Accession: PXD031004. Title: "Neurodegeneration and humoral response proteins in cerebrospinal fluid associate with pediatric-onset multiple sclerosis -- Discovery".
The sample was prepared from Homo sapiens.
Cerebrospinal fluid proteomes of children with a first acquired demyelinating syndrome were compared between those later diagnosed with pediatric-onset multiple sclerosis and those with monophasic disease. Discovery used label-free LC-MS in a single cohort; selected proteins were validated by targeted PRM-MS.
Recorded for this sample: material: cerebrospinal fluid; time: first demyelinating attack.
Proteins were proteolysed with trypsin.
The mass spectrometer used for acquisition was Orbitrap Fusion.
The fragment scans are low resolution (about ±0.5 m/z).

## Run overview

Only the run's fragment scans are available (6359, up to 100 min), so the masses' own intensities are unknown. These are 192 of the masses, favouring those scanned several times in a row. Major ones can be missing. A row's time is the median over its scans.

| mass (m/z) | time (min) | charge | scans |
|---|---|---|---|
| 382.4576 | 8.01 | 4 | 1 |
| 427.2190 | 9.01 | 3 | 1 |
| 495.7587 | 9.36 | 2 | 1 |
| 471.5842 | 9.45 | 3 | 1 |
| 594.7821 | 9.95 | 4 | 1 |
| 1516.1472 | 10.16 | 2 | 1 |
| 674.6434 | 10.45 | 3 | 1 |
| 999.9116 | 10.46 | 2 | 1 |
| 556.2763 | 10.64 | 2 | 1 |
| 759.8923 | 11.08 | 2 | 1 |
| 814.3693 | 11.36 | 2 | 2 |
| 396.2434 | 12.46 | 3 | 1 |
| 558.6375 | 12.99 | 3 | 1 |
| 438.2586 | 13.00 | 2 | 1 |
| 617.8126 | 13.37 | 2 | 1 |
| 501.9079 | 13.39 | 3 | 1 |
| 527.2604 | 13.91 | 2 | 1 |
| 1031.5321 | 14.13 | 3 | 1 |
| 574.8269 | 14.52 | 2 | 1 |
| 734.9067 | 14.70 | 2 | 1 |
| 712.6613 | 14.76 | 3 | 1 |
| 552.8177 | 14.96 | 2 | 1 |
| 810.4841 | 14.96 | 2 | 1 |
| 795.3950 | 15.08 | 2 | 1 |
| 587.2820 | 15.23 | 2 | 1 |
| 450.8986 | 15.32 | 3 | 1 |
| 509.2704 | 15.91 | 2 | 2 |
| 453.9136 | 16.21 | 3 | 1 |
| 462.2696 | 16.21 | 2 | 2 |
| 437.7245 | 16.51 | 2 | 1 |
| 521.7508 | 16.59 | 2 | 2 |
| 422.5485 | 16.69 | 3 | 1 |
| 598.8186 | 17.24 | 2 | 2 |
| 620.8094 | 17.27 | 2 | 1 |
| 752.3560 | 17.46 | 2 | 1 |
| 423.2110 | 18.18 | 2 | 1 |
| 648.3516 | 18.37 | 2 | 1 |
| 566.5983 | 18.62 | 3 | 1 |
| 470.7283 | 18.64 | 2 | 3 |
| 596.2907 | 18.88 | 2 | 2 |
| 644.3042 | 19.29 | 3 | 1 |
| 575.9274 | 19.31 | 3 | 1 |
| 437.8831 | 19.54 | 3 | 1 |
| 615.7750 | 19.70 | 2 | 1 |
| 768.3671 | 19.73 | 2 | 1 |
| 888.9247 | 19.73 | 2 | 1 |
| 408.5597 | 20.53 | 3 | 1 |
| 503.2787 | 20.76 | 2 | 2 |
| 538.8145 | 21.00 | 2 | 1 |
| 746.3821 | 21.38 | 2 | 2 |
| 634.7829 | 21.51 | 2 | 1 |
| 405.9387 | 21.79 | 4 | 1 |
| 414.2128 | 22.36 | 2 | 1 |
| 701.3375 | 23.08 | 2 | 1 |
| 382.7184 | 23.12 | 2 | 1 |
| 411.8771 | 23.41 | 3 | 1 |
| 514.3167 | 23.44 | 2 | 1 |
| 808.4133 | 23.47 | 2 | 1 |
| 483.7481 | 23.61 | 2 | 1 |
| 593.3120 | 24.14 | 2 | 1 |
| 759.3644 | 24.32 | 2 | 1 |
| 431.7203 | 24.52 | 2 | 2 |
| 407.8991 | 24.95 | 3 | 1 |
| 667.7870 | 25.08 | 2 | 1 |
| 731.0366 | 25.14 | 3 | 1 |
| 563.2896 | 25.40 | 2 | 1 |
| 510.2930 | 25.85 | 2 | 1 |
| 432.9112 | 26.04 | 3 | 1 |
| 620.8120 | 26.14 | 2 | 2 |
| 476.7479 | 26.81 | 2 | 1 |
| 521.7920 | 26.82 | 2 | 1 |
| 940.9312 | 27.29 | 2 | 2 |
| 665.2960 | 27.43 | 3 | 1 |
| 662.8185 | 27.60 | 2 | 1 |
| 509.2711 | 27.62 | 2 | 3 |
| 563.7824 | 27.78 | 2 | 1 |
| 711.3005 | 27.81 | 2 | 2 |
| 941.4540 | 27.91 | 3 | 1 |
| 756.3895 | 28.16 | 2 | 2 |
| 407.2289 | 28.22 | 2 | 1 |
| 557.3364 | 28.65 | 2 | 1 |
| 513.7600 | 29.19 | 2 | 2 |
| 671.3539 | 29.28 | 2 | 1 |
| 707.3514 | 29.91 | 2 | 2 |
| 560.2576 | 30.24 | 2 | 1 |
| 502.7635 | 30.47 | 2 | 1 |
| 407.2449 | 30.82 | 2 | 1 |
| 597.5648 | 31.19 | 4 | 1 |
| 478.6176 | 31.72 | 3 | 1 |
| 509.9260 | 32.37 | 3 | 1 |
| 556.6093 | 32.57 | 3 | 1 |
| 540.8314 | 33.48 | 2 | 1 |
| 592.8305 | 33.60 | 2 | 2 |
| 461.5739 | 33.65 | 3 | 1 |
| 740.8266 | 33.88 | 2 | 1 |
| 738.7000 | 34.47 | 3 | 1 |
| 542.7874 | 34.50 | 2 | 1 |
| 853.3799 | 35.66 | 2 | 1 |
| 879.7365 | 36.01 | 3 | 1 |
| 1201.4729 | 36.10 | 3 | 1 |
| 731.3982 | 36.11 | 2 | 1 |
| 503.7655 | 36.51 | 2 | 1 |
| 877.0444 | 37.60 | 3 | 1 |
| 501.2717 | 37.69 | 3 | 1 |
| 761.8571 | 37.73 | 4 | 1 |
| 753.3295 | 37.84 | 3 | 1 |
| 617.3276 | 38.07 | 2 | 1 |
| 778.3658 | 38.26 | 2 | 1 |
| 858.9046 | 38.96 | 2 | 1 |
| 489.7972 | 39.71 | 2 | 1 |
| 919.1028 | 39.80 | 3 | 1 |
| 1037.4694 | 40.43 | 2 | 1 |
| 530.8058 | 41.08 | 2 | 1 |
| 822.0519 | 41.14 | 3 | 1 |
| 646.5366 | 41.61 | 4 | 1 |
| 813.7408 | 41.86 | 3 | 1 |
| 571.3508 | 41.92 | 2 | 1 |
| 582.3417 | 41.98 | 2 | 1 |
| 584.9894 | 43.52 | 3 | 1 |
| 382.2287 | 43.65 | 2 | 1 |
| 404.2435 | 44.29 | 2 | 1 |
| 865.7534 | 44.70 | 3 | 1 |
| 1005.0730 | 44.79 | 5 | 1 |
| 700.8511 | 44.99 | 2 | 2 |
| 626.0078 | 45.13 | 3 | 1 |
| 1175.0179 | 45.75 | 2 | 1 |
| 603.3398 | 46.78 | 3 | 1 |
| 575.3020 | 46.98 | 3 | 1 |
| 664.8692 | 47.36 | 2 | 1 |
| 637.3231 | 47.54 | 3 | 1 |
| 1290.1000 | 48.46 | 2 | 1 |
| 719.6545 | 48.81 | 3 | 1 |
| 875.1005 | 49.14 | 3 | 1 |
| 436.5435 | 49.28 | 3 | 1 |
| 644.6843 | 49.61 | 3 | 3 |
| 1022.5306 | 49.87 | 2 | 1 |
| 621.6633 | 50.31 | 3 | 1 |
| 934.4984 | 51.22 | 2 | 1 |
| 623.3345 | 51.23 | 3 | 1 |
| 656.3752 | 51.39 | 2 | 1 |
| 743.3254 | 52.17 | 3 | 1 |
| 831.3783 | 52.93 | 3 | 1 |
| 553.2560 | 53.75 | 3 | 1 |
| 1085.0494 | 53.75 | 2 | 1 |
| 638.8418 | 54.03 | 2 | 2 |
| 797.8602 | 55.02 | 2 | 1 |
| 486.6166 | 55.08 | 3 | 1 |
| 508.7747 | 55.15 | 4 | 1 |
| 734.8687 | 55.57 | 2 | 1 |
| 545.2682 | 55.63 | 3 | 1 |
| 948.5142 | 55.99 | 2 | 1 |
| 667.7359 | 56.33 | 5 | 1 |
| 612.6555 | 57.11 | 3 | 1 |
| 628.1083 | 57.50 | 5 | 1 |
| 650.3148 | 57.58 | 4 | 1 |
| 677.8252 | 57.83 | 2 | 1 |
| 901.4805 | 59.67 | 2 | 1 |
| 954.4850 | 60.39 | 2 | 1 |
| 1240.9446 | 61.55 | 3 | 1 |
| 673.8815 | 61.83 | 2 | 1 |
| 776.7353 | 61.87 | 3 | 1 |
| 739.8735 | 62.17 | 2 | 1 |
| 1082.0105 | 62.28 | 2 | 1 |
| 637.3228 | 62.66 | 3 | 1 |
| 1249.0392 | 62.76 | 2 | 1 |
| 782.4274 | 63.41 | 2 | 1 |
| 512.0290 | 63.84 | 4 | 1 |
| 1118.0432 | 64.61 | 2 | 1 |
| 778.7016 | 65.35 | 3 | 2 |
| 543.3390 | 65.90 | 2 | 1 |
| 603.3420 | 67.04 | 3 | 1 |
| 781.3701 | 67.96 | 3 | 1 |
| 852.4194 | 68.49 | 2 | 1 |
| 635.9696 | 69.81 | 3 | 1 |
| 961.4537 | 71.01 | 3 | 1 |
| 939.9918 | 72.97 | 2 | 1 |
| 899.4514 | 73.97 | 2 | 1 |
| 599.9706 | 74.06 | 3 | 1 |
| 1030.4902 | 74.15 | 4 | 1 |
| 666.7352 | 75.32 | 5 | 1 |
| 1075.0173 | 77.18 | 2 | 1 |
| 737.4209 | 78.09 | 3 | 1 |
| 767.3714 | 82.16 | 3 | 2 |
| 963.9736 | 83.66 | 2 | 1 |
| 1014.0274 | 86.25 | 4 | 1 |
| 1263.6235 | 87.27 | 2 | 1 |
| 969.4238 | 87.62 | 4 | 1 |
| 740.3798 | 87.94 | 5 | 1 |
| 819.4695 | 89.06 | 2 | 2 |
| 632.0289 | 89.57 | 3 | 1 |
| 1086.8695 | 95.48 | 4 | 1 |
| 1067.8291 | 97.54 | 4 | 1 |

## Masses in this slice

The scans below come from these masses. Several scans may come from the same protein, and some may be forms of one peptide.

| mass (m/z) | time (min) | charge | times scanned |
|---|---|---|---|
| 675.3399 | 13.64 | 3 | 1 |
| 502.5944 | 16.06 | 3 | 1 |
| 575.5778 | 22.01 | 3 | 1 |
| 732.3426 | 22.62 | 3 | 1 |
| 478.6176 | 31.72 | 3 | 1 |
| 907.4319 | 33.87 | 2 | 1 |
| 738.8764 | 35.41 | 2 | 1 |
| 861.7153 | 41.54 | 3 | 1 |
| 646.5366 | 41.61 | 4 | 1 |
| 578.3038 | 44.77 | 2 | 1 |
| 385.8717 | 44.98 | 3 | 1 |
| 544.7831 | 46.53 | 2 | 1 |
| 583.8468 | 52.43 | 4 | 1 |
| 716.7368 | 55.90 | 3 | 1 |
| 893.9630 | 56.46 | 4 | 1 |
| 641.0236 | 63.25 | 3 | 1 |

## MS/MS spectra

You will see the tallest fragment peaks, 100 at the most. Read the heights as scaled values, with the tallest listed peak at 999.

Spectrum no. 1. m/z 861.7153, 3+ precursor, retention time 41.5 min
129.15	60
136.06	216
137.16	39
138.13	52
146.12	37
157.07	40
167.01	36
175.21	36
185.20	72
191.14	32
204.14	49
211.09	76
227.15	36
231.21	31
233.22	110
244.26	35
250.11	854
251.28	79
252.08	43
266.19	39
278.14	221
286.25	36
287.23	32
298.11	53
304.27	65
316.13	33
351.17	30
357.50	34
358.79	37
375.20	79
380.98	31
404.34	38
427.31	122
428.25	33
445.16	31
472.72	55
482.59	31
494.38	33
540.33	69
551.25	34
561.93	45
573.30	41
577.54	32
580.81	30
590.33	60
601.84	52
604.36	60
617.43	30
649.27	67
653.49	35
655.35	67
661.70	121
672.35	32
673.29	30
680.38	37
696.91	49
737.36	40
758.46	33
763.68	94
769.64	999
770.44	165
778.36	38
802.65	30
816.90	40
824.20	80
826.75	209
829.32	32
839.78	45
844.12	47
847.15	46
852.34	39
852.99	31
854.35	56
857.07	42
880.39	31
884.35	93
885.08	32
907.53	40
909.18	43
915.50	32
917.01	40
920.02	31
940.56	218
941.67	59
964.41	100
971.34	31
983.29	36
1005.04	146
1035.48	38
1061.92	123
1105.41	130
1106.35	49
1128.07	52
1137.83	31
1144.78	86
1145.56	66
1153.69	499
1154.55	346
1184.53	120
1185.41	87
Identified fragments: 175.21 -> y1 +R, 304.27 -> y2 +E, 649.27 -> y5 +SEE, 778.36 -> y6 +E, 907.53 -> y7 +E, 964.41 -> y8 +G, 1184.53 -> y10 +GY, 661.70 -> y11^2+ +H, 826.75 -> y14^2+ +KMA, 884.35 -> y15^2+ +D, 940.56 -> y16^2+ +L, 1005.04 -> y17^2+ +E, 1061.92 -> y18^2+ +L, 1105.41 -> y19^2+ +S, 1153.69 -> y20^2+ +P, 769.64 -> y20^3+, 278.14 -> b2 +NY, 375.20 -> b3 +P, 1144.78 -> y20-H2O^2+, 250.11 -> a2, 136.06 -> immonium Y, 1185.41 -> y10 13C
Putative peptide: NYPSLELDKMAHGYGEESEEER
Estimated confidence: 0.99
Other possibilities: -
Protein: Secretogranin-1 (CHGB, P05060)

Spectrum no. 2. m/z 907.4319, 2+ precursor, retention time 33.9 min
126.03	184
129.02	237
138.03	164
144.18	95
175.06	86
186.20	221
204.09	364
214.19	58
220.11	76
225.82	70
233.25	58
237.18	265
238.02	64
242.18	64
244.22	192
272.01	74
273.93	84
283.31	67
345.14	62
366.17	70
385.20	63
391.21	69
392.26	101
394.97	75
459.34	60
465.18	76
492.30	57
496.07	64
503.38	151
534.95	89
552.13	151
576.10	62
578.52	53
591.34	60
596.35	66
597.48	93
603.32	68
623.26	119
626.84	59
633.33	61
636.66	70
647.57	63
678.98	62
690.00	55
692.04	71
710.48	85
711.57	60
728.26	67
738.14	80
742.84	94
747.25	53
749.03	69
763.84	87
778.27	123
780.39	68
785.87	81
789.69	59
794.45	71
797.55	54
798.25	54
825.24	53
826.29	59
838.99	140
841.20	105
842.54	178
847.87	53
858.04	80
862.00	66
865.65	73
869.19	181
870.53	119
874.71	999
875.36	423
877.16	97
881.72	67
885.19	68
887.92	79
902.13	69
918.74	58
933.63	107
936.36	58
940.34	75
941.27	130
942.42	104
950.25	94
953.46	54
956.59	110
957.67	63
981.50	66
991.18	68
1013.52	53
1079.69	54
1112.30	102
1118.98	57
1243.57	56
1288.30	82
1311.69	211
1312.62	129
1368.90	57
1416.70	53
Identified fragments: 175.06 -> y1 +R, 459.34 -> y4 +GNL, 780.39 -> y7 +TGY, 1311.69 -> y12, 242.18 -> b2 +KL, 503.38 -> b4 +C(+57.02)T, 933.63 -> b8, 214.19 -> a2, 1312.62 -> y12 13C
Putative peptide: KLC(+57.02)TPSMDTTGYGNLR
Estimated confidence: 0.90
Other possibilities: -
Protein: Reelin (RELN, P78509)

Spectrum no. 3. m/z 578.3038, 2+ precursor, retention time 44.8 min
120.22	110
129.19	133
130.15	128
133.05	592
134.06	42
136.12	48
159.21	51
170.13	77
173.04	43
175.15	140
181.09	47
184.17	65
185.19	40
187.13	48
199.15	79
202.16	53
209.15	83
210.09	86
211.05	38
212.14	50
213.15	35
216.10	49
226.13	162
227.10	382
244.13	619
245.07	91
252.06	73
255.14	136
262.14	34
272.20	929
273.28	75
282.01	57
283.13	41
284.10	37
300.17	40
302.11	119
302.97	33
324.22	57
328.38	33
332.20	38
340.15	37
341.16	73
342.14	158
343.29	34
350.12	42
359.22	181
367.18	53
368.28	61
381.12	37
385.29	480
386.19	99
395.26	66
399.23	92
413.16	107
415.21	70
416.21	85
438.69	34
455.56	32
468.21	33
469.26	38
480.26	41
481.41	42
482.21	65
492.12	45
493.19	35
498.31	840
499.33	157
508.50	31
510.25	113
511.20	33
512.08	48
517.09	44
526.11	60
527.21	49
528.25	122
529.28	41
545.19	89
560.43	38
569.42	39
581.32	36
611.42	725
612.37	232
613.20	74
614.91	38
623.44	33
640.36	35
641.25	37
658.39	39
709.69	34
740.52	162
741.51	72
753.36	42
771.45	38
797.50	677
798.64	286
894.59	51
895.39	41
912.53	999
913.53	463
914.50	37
Identified fragments: 175.15 -> y1 +R, 272.20 -> y2 +P, 385.29 -> y3 +L, 498.31 -> y4 +L, 611.42 -> y5 +I, 740.52 -> y6 +E, 797.50 -> y7 +G, 912.53 -> y8 +D, 244.13 -> b2 +DQ, 359.22 -> b3 +D, 416.21 -> b4 +G, 545.19 -> b5 +E, 658.39 -> b6 +I, 771.45 -> b7 +L, 255.14 -> y2-NH3, 368.28 -> y3-NH3, 894.59 -> y8-H2O, 226.13 -> b2-H2O, 227.10 -> b2-NH3, 341.16 -> b3-H2O, 342.14 -> b3-NH3, 528.25 -> b5-NH3, 640.36 -> b6-H2O, 641.25 -> b6-NH3, 753.36 -> b7-H2O, 216.10 -> a2, 399.23 -> b4-NH3 or y7^2+, 386.19 -> y3 13C, 499.33 -> y4 13C, 529.28 -> b5-NH3 13C, 612.37 -> y5 13C, 741.51 -> y6 13C, 798.64 -> y7 13C, 913.53 -> y8 13C
Putative peptide: DQDGEILLPR
Estimated confidence: 0.99
Other possibilities: -
Protein: Dickkopf-related protein 3 (DKK3, Q9UBP4)

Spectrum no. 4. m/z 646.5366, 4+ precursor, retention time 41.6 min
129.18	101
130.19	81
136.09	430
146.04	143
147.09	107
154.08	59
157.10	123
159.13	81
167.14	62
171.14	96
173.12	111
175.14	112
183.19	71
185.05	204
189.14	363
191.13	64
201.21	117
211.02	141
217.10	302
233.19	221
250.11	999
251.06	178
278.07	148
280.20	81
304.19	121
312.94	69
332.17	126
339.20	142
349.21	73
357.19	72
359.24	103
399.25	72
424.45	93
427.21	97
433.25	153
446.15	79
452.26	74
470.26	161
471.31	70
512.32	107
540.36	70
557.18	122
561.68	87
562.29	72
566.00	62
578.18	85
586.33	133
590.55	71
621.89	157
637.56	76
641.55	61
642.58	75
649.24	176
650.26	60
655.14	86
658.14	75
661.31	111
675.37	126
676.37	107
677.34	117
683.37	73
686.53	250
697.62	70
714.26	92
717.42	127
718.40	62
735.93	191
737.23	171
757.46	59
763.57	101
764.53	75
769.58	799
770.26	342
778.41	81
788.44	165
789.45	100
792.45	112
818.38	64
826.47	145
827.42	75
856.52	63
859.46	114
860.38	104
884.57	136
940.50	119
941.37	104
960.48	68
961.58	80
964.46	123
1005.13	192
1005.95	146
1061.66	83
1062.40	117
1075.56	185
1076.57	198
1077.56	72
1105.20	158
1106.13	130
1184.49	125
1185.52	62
Same neutral mass as scan 1, at another charge and at about the same time. Shared peaks include scan 1's y10, y11^2+, y14^2+, y16^2+, y17^2+, y18^2+, y19^2+ and y20^3+.
Identified fragments: 175.14 -> y1 +R, 304.19 -> y2 +E, 433.25 -> y3 +E, 217.10 -> y3^2+, 562.29 -> y4 +E, 649.24 -> y5 +S, 778.41 -> y6 +E, 964.46 -> y8 +GE, 1184.49 -> y10 +GY, 661.31 -> y11^2+ +H, 826.47 -> y14^2+ +KMA, 940.50 -> y16^2+ +LD, 1005.13 -> y17^2+ +E, 1061.66 -> y18^2+ +L, 1105.20 -> y19^2+ +S, 737.23 -> y19^3+, 769.58 -> y20^3+ +P, 278.07 -> b2 +NY, 157.10 -> y1-H2O, 357.19 -> b3-H2O, 557.18 -> b5-H2O, 250.11 -> a2, 136.09 -> immonium Y, 650.26 -> y5 13C, 1185.52 -> y10 13C
Putative peptide: NYPSLELDKMAHGYGEESEEER
Estimated confidence: 0.99
Other possibilities: -
Protein: Secretogranin-1 (CHGB, P05060)

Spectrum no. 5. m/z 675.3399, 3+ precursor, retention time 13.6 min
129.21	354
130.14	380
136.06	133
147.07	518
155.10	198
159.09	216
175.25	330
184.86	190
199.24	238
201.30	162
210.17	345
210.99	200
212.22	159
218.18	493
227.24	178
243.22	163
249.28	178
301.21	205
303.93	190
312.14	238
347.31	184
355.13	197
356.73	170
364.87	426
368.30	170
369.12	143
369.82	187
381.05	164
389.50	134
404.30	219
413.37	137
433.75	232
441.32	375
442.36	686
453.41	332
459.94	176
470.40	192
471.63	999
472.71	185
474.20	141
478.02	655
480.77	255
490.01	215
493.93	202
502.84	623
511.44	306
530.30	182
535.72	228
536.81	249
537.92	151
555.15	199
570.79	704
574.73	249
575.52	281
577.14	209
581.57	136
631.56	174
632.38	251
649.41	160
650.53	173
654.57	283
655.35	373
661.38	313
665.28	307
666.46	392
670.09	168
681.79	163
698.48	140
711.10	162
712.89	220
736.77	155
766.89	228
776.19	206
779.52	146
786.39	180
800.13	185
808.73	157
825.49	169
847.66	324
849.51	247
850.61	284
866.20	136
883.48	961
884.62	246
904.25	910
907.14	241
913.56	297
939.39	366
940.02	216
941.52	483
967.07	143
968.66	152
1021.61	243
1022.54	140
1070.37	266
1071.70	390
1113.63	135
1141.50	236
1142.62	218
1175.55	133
Identified fragments: 147.07 -> y1 +K, 218.18 -> y2 +A, 347.31 -> y3 +E, 632.38 -> y5 +RE, 786.39 -> y7 +GP, 883.48 -> y8 +P, 442.36 -> y8^2+, 478.02 -> y9^2+ +A, 941.52 -> b8, 471.63 -> b8^2+, 535.72 -> b9^2+ +E, 1141.50 -> b10 +A, 904.25 -> b16^2+, 939.39 -> b17^2+ +A, 129.21 -> y1-H2O, 884.62 -> y8 13C
Putative peptide: SPLRQETQ(+0.98)EAPGPREEAK
Estimated confidence: 0.65
Other possibilities: SPLRQ(+0.98)ETQEAPGPREEAK (prob. 0.30)
The doubt is over which residue is modified.
Protein: Cell growth regulator with EF hand domain protein 1 (CGREF1, Q99674)

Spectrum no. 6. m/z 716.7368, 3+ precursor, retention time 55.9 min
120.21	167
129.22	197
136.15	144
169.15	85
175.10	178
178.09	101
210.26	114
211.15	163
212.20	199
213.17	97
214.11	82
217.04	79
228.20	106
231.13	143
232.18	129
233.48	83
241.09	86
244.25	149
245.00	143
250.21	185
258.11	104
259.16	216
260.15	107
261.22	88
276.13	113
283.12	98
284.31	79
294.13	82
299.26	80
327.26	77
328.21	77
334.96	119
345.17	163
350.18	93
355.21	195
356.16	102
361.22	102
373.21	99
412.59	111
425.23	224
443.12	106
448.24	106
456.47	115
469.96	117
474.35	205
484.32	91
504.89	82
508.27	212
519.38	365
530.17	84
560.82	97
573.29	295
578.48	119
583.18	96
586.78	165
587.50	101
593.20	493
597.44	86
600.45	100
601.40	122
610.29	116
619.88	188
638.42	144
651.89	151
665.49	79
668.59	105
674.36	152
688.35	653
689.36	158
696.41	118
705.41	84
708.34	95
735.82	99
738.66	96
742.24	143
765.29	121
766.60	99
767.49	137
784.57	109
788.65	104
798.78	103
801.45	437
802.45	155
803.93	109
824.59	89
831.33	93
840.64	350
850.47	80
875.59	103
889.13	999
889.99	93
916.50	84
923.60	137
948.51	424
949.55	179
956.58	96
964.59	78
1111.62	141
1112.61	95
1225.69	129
Identified fragments: 175.10 -> y1 +R, 345.17 -> y3 +LG, 474.35 -> y4 +E, 573.29 -> y5 +V, 688.35 -> y6 +D, 801.45 -> y7 +L, 948.51 -> y8 +F, 1111.62 -> y9 +Y, 1225.69 -> y10 +N, 228.20 -> b2 +AR, 484.32 -> b4 +KQ, 597.44 -> b5 +I, 299.26 -> b5^2+, 696.41 -> b6 +V, 767.49 -> b7 +A, 923.60 -> b9 +GV, 519.38 -> b10^2+ +N, 674.36 -> b12^2+ +YF, 788.65 -> b14^2+ +LD, 327.26 -> y3-H2O, 211.15 -> b2-NH3, 665.49 -> b12-H2O^2+, 120.21 -> immonium F, 136.15 -> immonium Y, 689.36 -> y6 13C, 802.45 -> y7 13C, 949.55 -> y8 13C, 1112.61 -> y9 13C
Putative peptide: ARKQIVAGVNYFLDVELGR
Estimated confidence: 0.99
Other possibilities: -
Protein: Cystatin-C (CST3, P01034)

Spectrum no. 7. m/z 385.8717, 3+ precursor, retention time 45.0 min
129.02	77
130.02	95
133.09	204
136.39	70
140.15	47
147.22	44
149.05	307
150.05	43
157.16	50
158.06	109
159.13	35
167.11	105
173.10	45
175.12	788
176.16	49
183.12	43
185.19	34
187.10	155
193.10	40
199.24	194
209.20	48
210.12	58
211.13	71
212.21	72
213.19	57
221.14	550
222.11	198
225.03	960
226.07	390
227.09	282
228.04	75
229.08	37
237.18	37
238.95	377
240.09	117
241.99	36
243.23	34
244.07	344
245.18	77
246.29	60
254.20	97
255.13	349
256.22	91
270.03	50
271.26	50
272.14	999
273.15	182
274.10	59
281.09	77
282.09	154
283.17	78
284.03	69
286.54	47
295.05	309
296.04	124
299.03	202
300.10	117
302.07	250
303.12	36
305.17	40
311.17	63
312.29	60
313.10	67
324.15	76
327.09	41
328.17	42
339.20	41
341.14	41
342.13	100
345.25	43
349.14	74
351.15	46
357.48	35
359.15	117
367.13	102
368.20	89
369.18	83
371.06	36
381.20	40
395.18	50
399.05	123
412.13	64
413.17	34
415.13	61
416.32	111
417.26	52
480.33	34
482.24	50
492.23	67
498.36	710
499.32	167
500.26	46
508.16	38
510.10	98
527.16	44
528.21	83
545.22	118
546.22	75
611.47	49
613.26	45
The same neutral mass as scan 3, in a different charge state and at about the same time. The peaks in common include scan 3's b2, b3, b5, y1, y2, y4 and y5.
Identified fragments: 175.12 -> y1 +R, 272.14 -> y2 +P, 498.36 -> y4 +LL, 611.47 -> y5 +I, 244.07 -> b2 +DQ, 359.15 -> b3 +D, 545.22 -> b5 +GE, 158.06 -> y1-NH3, 254.20 -> y2-H2O, 342.13 -> b3-NH3, 499.32 -> y4 13C
Putative peptide: DQDGEILLPR
Estimated confidence: 0.99
Other possibilities: -
Protein: Dickkopf-related protein 3 (DKK3, Q9UBP4)

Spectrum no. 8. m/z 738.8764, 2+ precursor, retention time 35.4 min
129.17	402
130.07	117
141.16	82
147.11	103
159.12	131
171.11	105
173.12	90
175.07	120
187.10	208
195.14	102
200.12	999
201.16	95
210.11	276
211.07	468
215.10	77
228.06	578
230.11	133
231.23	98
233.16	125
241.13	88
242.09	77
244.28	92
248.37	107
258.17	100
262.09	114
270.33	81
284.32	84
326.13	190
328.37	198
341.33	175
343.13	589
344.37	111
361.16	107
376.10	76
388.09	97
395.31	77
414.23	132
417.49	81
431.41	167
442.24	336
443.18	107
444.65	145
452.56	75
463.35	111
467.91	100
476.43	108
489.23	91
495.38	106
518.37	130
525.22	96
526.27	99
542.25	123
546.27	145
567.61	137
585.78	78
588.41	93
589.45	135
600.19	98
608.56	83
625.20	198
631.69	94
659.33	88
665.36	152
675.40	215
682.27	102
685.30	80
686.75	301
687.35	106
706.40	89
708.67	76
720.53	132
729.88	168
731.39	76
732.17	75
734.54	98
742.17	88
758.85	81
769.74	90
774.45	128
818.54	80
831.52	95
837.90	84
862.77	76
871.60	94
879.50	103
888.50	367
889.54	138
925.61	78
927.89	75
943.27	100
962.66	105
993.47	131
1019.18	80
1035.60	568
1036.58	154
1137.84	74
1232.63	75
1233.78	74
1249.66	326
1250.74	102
Identified fragments: 175.07 -> y1 +R, 431.41 -> y3 +QK, 546.27 -> y4 +D, 675.40 -> y5 +E, 774.45 -> y6 +V, 888.50 -> y7 +N, 1035.60 -> y8 +F, 518.37 -> y8^2+, 1249.66 -> y10 +DV, 228.06 -> b2 +NI, 343.13 -> b3 +D, 442.24 -> b4 +V, 589.45 -> b5 +F, 1232.63 -> y10-NH3, 210.11 -> b2-H2O, 211.07 -> b2-NH3, 326.13 -> b3-NH3, 685.30 -> b6-H2O, 200.12 -> a2, 414.23 -> a4 or y3-NH3, 729.88 -> p-H2O^2+, 443.18 -> b4 13C, 889.54 -> y7 13C, 1036.58 -> y8 13C, 1250.74 -> y10 13C
Putative peptide: NIDVFNVEDQKR
Estimated confidence: 0.99
Other possibilities: -
Protein: Golgi membrane protein 1 (GOLM1, Q8NBJ4)

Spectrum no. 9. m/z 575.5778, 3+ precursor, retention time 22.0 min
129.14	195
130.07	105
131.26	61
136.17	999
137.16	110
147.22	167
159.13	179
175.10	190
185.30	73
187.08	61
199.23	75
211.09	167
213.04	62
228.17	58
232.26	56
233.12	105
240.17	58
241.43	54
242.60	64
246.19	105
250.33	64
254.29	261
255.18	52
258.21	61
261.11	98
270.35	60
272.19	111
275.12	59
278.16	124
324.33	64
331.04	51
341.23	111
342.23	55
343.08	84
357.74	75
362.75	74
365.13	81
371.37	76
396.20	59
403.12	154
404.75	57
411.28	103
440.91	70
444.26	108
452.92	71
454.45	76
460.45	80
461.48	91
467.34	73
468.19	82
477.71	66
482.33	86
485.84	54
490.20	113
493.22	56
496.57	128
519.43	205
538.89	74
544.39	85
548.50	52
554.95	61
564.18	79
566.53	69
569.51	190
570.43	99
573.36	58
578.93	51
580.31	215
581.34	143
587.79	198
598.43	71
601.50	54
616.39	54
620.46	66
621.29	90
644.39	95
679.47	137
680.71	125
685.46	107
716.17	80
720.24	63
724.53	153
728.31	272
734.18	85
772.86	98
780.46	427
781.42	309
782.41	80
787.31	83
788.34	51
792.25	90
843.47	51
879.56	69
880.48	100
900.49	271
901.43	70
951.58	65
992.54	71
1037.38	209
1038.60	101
Identified fragments: 175.10 -> y1 +R, 467.34 -> y3 +YE, 728.31 -> y5 +FN, 843.47 -> y6 +D, 900.49 -> y7 +G, 1037.38 -> y8 +H, 519.43 -> y8^2+, 587.79 -> y9^2+ +H, 724.53 -> y11^2+ +SW, 278.16 -> b2 +YN, 365.13 -> b3 +S, 261.11 -> b2-NH3, 136.17 -> immonium Y, 159.13 -> immonium W, 901.43 -> y7 13C
Putative peptide: YNSWHHGDFNYER
Estimated confidence: 0.99
Other possibilities: -
Protein: Mast/stem cell growth factor receptor Kit (KIT, P10721)

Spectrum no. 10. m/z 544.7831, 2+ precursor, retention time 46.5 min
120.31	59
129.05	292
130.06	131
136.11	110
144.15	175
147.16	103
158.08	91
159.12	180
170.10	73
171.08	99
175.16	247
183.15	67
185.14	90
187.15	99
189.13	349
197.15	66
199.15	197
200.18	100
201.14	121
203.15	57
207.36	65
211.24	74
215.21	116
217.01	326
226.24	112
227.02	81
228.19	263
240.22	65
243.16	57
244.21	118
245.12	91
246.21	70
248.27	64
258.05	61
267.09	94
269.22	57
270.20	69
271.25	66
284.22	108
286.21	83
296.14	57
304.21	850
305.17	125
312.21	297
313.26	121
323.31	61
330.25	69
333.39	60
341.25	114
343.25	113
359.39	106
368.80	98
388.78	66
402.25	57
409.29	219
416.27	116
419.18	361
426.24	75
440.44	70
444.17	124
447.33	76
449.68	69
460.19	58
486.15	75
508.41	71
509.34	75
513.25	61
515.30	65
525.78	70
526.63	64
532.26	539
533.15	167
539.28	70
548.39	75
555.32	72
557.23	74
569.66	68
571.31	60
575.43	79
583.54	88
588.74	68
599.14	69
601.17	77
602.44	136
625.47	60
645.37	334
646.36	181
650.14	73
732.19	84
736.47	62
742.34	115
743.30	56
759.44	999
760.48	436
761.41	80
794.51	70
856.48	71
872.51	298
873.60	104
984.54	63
Identified fragments: 175.16 -> y1 +R, 304.21 -> y2 +Q(+0.98), 419.18 -> y3 +D, 532.26 -> y4 +L, 645.37 -> y5 +L, 759.44 -> y6 +N, 872.51 -> y7 +I, 217.01 -> b2 +DT, 330.25 -> b3 +I, 444.17 -> b4 +N, 557.23 -> b5 +L, 158.08 -> y1-NH3, 286.21 -> y2-H2O, 402.25 -> y3-NH3, 515.30 -> y4-NH3, 742.34 -> y6-NH3, 199.15 -> b2-H2O, 312.21 -> b3-H2O, 426.24 -> b4-H2O, 539.28 -> b5-H2O, 189.13 -> a2, 416.27 -> a4, 533.15 -> y4 13C, 646.36 -> y5 13C, 743.30 -> y6-NH3 13C, 760.48 -> y6 13C, 873.60 -> y7 13C
Putative peptide: DTINLLDQ(+0.98)R
Estimated confidence: 0.99
Other possibilities: -
Protein: Golgi membrane protein 1 (GOLM1, Q8NBJ4)

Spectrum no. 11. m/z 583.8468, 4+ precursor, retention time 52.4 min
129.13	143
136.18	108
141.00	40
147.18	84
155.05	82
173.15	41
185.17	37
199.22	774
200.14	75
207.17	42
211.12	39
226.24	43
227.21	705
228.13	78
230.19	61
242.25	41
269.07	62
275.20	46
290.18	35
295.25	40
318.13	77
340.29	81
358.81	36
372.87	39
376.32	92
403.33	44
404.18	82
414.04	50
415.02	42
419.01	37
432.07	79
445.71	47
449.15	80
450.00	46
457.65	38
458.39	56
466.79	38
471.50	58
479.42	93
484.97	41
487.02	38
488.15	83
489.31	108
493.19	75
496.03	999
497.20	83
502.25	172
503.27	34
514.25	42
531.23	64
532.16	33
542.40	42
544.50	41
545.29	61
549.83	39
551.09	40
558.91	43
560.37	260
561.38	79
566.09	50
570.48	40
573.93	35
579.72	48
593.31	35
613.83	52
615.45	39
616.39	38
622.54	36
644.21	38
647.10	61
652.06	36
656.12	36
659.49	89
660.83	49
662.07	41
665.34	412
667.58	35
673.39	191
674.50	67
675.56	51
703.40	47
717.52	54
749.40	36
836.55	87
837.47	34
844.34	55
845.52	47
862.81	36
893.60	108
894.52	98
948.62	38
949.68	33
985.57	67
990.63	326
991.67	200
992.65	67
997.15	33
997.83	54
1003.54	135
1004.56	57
Identified fragments: 147.18 -> y1 +K, 275.20 -> y2 +K, 376.32 -> y3 +T, 489.31 -> y4 +I, 560.37 -> y5 +A, 673.39 -> y6 +L, 836.55 -> y7 +Y, 893.60 -> y8 +G, 990.63 -> y9 +P, 496.03 -> y9^2+, 665.34 -> y19^3+, 227.21 -> b2 +LL, 340.29 -> b3 +I, 129.13 -> y1-H2O, 542.40 -> y5-H2O, 199.22 -> a2, 136.18 -> immonium Y, 561.38 -> y5 13C, 674.50 -> y6 13C, 837.47 -> y7 13C, 991.67 -> y9 13C
Putative peptide: LLIPGNYKLTASAPGYLAITKK
Estimated confidence: 0.99
Other possibilities: -
Protein: Carboxypeptidase E (CPE, P16870)

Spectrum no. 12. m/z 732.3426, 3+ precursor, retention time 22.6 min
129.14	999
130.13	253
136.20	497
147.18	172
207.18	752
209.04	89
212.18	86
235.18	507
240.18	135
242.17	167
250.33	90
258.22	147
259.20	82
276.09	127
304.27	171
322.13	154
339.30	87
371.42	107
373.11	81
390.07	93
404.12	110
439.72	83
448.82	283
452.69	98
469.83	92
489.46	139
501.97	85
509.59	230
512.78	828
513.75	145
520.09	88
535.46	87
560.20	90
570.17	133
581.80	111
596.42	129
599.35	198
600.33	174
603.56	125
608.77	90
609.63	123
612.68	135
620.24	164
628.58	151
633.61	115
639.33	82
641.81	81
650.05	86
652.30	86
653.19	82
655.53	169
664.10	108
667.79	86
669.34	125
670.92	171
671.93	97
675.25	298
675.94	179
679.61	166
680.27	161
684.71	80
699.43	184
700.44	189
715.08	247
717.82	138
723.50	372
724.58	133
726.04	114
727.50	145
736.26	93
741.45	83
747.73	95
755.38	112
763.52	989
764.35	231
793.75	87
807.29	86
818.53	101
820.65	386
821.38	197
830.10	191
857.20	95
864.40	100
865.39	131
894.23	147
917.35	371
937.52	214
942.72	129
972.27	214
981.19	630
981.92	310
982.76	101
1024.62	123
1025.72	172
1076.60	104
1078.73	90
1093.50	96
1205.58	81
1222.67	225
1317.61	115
Identified fragments: 147.18 -> y1 +K, 560.20 -> y4 +PC(+57.02)R, 1024.62 -> y8, 512.78 -> y8^2+, 679.61 -> y11^2+ +MSD, 715.08 -> y12^2+ +A, 763.52 -> y13^2+ +P, 820.65 -> y14^2+ +N, 894.23 -> y15^2+ +F, 937.52 -> y16^2+ +S, 981.19 -> y17^2+ +S, 235.18 -> b2 +AY, 322.13 -> b3 +S, 818.53 -> b15^2+, 129.14 -> y1-H2O, 639.33 -> y5-H2O, 652.30 -> b6-H2O, 821.38 -> b8-NH3, 207.18 -> a2, 136.20 -> immonium Y
Putative peptide: AYSSFNPAMSDPNRPPC(+57.02)RK
Estimated confidence: 0.99
Other possibilities: -
Protein: Carboxypeptidase E (CPE, P16870)

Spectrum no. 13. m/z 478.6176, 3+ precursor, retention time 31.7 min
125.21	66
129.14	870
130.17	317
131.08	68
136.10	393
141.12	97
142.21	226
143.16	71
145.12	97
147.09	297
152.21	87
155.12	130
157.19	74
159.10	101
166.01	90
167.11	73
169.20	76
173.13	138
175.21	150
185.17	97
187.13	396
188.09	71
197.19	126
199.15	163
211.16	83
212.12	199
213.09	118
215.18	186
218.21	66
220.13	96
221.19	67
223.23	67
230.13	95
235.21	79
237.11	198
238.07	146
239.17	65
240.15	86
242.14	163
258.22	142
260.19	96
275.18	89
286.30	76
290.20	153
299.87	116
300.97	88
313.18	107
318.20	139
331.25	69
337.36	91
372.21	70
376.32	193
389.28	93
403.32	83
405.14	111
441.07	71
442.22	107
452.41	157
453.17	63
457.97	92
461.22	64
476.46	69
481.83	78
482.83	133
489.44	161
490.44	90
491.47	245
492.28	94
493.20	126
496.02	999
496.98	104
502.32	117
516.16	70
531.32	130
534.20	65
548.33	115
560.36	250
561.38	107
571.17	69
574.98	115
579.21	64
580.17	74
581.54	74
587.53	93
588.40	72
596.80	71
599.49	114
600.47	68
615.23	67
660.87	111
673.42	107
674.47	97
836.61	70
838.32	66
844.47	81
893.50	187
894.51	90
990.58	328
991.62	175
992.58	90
Against scan 11, this peptide measures about 898.53 Da lighter. The peaks in common include scan 11's y3, y4, y5, y6, y7, y8, y9 and y9^2+.
Identified fragments: 147.09 -> y1 +K, 275.18 -> y2 +K, 376.32 -> y3 +T, 489.44 -> y4 +I, 560.36 -> y5 +A, 673.42 -> y6 +L, 337.36 -> y6^2+, 836.61 -> y7 +Y, 893.50 -> y8 +G, 990.58 -> y9 +P, 496.02 -> y9^2+, 531.32 -> y10^2+ +A, 574.98 -> y11^2+ +S, 660.87 -> y13^2+ +TA, 215.18 -> b2 +LT, 286.30 -> b3 +A, 299.87 -> b7^2+, 129.14 -> y1-H2O, 372.21 -> b8-H2O^2+, 187.13 -> a2, 258.22 -> a3 or y2-NH3, 136.10 -> immonium Y, 561.38 -> y5 13C, 894.51 -> y8 13C, 991.62 -> y9 13C
Putative peptide: LTASAPGYLAITKK
Estimated confidence: 0.99
Other possibilities: -
Protein: Carboxypeptidase E (CPE, P16870)

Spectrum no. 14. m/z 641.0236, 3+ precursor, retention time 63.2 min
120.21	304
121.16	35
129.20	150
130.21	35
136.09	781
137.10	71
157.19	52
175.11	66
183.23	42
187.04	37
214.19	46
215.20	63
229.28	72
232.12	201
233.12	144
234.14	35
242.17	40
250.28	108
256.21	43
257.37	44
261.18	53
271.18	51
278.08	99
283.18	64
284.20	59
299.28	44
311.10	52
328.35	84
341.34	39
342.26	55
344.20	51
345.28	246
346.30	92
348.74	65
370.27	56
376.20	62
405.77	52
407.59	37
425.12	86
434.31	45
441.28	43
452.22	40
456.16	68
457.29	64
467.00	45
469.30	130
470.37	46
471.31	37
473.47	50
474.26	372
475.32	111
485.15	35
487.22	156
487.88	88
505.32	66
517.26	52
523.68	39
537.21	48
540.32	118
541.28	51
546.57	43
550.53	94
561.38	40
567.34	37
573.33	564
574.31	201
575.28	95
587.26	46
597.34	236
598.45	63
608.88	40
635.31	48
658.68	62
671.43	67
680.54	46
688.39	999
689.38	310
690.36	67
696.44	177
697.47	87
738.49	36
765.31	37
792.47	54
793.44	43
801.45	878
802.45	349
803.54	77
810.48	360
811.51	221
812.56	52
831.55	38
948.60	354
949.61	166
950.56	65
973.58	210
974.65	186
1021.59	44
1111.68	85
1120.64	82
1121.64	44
Against scan 6, this peptide measures about 227.14 Da lighter. Recurring here: that scan's y1, y3, y4, y5, y6, y7, y8 and y9. Shifted by that mass, divided by the ion's charge: scan 6's b5 to 370.27 (b3 here), b6 to 469.30 (b4 here), b7 to 540.32 (b5 here), b9 to 696.44 (b7 here), b10^2+ to 405.77 (b8^2+ here).
Identified fragments: 175.11 -> y1 +R, 232.12 -> y2 +G, 345.28 -> y3 +L, 474.26 -> y4 +E, 573.33 -> y5 +V, 688.39 -> y6 +D, 801.45 -> y7 +L, 948.60 -> y8 +F, 1111.68 -> y9 +Y, 129.20 -> b2^2+ +KQ, 370.27 -> b3 +I, 469.30 -> b4 +V, 540.32 -> b5 +A, 597.34 -> b6 +G, 696.44 -> b7 +V, 810.48 -> b8 +N, 405.77 -> b8^2+, 973.58 -> b9 +Y, 487.22 -> b9^2+, 1120.64 -> b10 +F, 792.47 -> b8-H2O, 342.26 -> a3, 120.21 -> immonium F, 136.09 -> immonium Y, 470.37 -> b4 13C, 475.32 -> y4 13C, 541.28 -> b5 13C, 574.31 -> y5 13C, 598.45 -> b6 13C, 689.38 -> y6 13C, 697.47 -> b7 13C, 802.45 -> y7 13C, 811.51 -> b8 13C, 949.61 -> y8 13C, 1121.64 -> b10 13C
Putative peptide: KQIVAGVNYFLDVELGR
Estimated confidence: 0.99
Other possibilities: -
Protein: Cystatin-C (CST3, P01034)

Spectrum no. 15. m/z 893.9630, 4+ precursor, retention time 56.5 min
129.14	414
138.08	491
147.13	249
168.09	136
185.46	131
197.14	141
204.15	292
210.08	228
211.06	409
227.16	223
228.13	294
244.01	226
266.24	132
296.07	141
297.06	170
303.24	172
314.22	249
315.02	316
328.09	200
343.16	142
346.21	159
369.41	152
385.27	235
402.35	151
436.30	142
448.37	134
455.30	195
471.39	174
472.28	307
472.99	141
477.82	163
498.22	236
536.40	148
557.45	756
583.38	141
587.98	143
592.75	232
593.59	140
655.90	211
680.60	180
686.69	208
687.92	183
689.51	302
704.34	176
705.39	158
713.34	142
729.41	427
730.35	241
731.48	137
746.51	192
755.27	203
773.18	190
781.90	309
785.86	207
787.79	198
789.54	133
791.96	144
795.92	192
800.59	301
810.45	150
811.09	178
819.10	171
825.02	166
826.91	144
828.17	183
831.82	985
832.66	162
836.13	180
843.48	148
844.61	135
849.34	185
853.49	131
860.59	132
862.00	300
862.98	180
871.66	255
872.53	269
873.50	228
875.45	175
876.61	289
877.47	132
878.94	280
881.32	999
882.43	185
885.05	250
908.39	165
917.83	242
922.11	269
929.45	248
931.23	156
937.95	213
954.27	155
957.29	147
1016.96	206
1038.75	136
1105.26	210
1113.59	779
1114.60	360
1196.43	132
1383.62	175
Identified fragments: 147.13 -> y1 +K, 303.24 -> y3 +GV, 402.35 -> y4 +V, 266.24 -> y5^2+ +E, 729.41 -> y7 +PT, 800.59 -> y8 +A, 929.45 -> y9 +E, 1113.59 -> y11 +PS, 557.45 -> y11^2+, 228.13 -> b2 +VK, 746.51 -> b14^2+, 795.92 -> b15^2+ +V, 831.82 -> b16^2+ +A, 881.32 -> b17^2+ +V, 129.14 -> y1-H2O, 385.27 -> y4-NH3, 730.35 -> y7 13C, 1114.60 -> y11 13C
Putative peptide: VKAFNNKGDGPYSLVAVINSAQDAPSEAPTEVGVK
Estimated confidence: 0.99
Other possibilities: -
Protein: Contactin-1 (CNTN1, Q12860)

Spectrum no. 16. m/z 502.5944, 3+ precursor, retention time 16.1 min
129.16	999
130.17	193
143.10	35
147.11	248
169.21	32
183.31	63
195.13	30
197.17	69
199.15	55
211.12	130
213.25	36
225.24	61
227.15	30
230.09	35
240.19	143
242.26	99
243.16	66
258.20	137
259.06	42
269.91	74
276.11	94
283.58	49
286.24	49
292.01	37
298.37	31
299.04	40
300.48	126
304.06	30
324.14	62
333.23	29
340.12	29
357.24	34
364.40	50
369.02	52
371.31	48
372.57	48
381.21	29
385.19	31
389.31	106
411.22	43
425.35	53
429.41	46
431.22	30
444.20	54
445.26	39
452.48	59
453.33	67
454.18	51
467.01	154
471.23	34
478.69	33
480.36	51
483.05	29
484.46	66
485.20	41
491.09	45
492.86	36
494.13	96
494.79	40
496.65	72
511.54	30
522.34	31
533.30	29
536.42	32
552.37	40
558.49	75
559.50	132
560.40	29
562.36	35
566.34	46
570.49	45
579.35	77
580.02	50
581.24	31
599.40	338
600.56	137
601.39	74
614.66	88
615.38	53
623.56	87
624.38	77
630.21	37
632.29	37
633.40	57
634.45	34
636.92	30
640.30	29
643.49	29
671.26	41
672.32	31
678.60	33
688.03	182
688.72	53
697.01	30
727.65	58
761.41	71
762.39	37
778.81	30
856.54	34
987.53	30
Identified fragments: 147.11 -> y1 +K, 276.11 -> y2 +E, 536.42 -> y4 +LM(+15.99), 371.31 -> b3 +EQL, 856.54 -> b7, 129.16 -> y1-H2O, 240.19 -> b2-H2O, 258.20 -> b2 or y2-H2O
Putative peptide: EQLNELELLM(+15.99)EK via the M+1 peak
Estimated confidence: 0.70
Other possibilities: EINFEKMPIQEK (prob. 0.15); another sequence or form (prob. 0.15)
More than one sequence is compatible with the scan.
Protein: DNA replication ATP-dependent helicase/nuclease DNA2 (DNA2, P51530), if the peptide is right

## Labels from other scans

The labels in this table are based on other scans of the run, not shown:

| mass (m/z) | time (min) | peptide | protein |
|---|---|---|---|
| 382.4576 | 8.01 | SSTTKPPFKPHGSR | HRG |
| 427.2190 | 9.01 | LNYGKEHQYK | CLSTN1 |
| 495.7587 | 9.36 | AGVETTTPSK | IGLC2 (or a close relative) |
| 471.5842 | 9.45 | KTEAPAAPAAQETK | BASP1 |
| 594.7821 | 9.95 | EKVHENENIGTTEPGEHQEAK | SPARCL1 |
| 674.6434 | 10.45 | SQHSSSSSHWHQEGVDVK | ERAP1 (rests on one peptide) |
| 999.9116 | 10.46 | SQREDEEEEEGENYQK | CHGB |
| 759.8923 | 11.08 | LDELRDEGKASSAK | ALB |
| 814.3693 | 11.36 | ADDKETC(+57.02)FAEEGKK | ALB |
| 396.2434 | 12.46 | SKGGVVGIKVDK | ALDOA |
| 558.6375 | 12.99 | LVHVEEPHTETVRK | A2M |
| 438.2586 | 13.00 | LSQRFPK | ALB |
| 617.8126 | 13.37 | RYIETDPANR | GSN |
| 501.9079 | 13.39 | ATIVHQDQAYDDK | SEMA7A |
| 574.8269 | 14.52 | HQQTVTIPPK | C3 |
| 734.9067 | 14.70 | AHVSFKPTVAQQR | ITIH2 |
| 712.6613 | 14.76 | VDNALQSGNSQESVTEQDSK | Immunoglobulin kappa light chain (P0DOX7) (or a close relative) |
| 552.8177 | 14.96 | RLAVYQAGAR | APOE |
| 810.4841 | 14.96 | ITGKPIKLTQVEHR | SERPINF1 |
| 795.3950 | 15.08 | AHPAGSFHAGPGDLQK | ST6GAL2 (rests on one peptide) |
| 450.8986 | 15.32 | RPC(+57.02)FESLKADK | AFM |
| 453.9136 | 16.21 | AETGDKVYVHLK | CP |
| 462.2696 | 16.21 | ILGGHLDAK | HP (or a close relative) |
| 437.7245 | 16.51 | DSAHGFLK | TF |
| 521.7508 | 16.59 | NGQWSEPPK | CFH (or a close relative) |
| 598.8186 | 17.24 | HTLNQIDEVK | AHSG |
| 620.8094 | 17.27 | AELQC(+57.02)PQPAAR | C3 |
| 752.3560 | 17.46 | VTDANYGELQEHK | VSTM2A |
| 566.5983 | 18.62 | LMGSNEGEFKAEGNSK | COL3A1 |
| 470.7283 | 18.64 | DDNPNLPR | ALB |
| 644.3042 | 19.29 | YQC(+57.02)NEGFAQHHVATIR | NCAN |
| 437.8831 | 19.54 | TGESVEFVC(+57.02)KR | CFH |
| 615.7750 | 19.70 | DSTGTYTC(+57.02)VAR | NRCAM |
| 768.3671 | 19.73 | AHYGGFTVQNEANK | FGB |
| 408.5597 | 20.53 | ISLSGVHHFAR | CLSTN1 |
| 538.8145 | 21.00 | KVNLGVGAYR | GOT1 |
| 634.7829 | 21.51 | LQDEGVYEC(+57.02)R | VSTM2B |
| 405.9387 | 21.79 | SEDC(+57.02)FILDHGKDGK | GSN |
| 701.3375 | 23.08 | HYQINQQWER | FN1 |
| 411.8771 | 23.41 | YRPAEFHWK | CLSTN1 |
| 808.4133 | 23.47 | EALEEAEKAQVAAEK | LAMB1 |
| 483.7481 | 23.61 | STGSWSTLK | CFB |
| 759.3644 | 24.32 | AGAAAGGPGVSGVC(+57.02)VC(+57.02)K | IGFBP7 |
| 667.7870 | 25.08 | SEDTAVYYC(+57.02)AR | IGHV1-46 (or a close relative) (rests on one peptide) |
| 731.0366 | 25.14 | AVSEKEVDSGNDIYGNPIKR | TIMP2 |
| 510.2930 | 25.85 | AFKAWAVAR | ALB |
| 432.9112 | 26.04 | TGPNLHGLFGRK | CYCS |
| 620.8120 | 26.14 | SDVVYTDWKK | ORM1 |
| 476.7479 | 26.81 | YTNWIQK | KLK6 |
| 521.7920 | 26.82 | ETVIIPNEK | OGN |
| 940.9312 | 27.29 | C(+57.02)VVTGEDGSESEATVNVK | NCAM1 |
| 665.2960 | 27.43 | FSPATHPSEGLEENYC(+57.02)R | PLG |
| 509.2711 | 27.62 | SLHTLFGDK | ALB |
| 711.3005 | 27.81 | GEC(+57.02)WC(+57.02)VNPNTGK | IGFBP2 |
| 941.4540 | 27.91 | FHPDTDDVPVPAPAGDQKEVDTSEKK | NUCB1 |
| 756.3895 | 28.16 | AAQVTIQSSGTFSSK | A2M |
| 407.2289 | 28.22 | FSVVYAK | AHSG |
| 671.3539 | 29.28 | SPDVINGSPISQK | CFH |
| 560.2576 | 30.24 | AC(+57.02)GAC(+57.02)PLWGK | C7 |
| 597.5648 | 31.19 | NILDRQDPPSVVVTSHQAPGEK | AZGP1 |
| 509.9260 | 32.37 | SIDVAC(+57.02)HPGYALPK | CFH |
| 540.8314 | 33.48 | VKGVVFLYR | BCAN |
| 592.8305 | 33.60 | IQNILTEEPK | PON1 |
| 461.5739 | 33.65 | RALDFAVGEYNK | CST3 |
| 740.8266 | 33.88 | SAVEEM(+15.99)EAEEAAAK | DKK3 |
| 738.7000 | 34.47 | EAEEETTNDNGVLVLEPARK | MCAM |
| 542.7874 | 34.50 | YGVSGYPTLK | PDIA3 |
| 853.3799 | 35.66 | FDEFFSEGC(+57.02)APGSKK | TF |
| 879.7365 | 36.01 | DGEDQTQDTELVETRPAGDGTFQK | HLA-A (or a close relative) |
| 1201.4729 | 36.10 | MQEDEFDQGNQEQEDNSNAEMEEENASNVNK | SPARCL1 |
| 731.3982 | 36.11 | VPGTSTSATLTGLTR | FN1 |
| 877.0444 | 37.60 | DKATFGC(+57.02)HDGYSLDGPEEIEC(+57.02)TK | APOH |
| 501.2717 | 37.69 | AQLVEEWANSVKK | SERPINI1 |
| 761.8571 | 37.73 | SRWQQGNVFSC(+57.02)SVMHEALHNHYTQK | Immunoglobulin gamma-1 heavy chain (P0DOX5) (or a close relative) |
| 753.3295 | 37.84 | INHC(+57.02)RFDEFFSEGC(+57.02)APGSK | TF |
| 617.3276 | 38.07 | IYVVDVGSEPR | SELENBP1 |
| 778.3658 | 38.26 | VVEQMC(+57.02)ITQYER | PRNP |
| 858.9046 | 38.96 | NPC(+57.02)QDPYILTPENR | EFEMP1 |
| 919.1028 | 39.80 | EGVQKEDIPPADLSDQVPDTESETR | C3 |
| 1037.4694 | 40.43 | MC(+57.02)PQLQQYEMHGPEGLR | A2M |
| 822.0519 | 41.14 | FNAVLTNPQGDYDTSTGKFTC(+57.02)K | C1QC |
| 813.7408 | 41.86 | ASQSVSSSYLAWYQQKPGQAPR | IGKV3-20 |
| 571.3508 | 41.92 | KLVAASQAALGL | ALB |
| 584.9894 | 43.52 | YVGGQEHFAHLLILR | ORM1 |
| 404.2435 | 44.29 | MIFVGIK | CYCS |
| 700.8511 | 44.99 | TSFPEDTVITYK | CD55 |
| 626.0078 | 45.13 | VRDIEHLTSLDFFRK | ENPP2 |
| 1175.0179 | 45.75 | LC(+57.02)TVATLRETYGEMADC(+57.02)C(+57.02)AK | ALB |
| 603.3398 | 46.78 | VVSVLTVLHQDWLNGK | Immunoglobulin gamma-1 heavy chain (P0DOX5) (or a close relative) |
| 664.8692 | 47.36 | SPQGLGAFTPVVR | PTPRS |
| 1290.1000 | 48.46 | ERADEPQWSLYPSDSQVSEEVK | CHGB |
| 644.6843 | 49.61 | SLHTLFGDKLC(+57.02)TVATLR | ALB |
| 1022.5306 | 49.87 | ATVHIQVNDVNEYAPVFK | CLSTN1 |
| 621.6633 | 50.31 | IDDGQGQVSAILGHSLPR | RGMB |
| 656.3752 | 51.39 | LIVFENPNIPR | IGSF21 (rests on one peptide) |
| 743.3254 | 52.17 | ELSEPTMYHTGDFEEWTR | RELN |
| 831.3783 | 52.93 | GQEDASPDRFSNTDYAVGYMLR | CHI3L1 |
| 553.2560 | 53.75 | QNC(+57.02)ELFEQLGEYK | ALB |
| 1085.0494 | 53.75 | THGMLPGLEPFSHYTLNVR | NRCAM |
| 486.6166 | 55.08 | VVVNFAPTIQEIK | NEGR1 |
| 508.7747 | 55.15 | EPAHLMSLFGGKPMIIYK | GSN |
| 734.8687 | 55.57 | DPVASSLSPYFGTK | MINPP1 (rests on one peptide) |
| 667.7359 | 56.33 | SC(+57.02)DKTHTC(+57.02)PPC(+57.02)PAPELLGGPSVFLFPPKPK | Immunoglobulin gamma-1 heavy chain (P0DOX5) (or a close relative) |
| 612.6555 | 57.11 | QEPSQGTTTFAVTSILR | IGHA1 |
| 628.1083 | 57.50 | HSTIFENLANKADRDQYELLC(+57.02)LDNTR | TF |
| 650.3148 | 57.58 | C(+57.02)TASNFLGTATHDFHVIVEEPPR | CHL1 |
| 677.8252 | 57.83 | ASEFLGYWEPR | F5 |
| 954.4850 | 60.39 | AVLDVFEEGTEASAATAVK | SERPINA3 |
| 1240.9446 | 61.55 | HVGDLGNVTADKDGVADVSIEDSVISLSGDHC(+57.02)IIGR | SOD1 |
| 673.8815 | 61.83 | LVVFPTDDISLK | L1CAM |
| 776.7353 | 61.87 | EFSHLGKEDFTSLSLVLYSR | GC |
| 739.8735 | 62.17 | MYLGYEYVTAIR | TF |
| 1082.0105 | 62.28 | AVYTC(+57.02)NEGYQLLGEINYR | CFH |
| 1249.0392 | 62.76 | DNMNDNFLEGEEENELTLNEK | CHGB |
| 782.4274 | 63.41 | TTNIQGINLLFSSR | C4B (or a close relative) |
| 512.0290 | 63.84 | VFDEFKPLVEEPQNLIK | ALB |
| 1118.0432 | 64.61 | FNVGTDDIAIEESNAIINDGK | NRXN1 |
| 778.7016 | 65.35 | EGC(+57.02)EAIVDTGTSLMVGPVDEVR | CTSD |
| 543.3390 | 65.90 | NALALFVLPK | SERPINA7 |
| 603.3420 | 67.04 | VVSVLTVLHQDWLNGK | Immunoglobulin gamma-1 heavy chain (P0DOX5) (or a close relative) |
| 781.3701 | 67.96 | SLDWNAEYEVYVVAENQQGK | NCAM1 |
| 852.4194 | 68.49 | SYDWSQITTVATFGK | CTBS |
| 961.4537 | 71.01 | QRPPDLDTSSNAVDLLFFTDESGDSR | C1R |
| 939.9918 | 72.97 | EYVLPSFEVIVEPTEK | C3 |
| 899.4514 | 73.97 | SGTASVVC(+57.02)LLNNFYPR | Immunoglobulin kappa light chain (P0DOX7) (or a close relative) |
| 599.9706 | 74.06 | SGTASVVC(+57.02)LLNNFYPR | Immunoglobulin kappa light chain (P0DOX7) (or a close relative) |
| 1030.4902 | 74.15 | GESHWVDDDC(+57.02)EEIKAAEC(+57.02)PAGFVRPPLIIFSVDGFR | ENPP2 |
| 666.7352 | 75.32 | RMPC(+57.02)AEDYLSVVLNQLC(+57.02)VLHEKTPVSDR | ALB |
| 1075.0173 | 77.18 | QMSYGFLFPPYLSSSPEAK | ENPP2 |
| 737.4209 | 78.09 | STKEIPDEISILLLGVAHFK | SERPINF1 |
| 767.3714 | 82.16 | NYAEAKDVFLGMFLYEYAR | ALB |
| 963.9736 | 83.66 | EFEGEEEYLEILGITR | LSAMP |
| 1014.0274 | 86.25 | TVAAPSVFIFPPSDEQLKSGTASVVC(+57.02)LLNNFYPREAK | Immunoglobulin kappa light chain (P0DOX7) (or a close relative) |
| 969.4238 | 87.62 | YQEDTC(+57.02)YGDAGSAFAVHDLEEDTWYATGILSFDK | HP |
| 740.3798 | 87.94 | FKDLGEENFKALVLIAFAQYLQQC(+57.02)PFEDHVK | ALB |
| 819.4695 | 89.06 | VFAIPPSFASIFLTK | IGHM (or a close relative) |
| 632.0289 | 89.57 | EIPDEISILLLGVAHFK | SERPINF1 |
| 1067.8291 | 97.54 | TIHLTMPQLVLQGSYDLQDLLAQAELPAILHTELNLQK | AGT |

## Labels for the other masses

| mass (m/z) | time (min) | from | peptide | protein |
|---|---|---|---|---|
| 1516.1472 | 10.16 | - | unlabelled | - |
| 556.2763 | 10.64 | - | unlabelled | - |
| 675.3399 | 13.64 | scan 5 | SPLRQETQ(+0.98)EAPGPREEAK (site uncertain) | CGREF1 |
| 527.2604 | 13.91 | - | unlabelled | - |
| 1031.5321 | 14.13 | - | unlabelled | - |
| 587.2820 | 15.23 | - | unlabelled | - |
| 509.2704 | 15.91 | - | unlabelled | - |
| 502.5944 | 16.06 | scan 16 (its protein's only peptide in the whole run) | EQLNELELLM(+15.99)EK via the M+1 peak (uncertain) | DNA2, if the peptide is right (rests on one peptide) |
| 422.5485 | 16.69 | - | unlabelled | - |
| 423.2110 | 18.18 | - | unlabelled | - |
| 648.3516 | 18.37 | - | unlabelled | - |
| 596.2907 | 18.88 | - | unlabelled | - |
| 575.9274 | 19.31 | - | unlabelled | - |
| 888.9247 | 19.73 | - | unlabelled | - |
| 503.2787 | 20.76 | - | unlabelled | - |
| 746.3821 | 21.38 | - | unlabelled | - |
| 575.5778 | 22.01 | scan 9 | YNSWHHGDFNYER | KIT |
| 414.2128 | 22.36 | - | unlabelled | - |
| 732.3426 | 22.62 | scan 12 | AYSSFNPAMSDPNRPPC(+57.02)RK | CPE |
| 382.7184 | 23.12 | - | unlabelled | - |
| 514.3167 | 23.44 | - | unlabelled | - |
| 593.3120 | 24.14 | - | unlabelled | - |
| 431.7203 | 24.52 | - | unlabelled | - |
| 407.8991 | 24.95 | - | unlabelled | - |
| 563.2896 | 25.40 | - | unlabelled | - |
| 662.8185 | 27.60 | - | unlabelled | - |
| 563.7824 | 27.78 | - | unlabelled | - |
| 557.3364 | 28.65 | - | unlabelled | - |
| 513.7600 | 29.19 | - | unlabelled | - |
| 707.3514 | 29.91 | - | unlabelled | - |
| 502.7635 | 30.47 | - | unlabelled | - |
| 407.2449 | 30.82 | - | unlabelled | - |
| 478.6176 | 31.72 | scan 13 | LTASAPGYLAITKK | CPE |
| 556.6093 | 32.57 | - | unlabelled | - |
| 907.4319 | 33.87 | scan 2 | KLC(+57.02)TPSMDTTGYGNLR | RELN |
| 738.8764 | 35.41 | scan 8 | NIDVFNVEDQKR | GOLM1 |
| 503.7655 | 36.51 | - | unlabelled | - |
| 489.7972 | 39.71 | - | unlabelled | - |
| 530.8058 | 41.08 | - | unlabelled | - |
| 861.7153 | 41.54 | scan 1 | NYPSLELDKMAHGYGEESEEER | CHGB |
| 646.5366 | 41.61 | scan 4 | NYPSLELDKMAHGYGEESEEER | CHGB |
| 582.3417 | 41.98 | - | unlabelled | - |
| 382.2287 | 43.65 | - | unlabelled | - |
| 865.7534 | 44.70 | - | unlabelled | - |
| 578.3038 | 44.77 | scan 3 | DQDGEILLPR | DKK3 |
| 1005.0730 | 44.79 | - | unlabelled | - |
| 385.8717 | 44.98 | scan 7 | DQDGEILLPR | DKK3 |
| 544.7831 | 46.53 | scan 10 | DTINLLDQ(+0.98)R | GOLM1 |
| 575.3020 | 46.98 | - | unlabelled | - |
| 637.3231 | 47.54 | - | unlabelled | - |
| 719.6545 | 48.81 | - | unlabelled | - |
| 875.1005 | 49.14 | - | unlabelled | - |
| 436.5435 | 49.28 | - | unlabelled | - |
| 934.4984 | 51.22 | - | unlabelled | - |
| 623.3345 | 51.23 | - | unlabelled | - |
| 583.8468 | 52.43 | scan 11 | LLIPGNYKLTASAPGYLAITKK | CPE |
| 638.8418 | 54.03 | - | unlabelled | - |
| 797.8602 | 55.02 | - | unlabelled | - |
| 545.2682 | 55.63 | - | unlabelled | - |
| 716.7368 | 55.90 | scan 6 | ARKQIVAGVNYFLDVELGR | CST3 |
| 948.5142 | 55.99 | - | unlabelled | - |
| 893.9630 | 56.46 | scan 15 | VKAFNNKGDGPYSLVAVINSAQDAPSEAPTEVGVK | CNTN1 |
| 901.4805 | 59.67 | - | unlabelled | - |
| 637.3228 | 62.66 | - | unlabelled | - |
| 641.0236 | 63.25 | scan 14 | KQIVAGVNYFLDVELGR | CST3 |
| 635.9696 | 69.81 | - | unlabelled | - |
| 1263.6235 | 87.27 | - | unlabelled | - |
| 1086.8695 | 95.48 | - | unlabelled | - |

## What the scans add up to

- Scans 6 and 14: 2 peptides of Cystatin-C (CST3, P01034). These scans cover residues 78-96 of its 146 residues.
- Scans 8 and 10: 2 peptides of Golgi membrane protein 1 (GOLM1, Q8NBJ4). These scans cover residues 374-394 of its 401 residues.
- Scans 11, 12 and 13: 3 peptides of Carboxypeptidase E (CPE, P16870). These scans cover residues 284-302 and 413-434 of its 476 residues.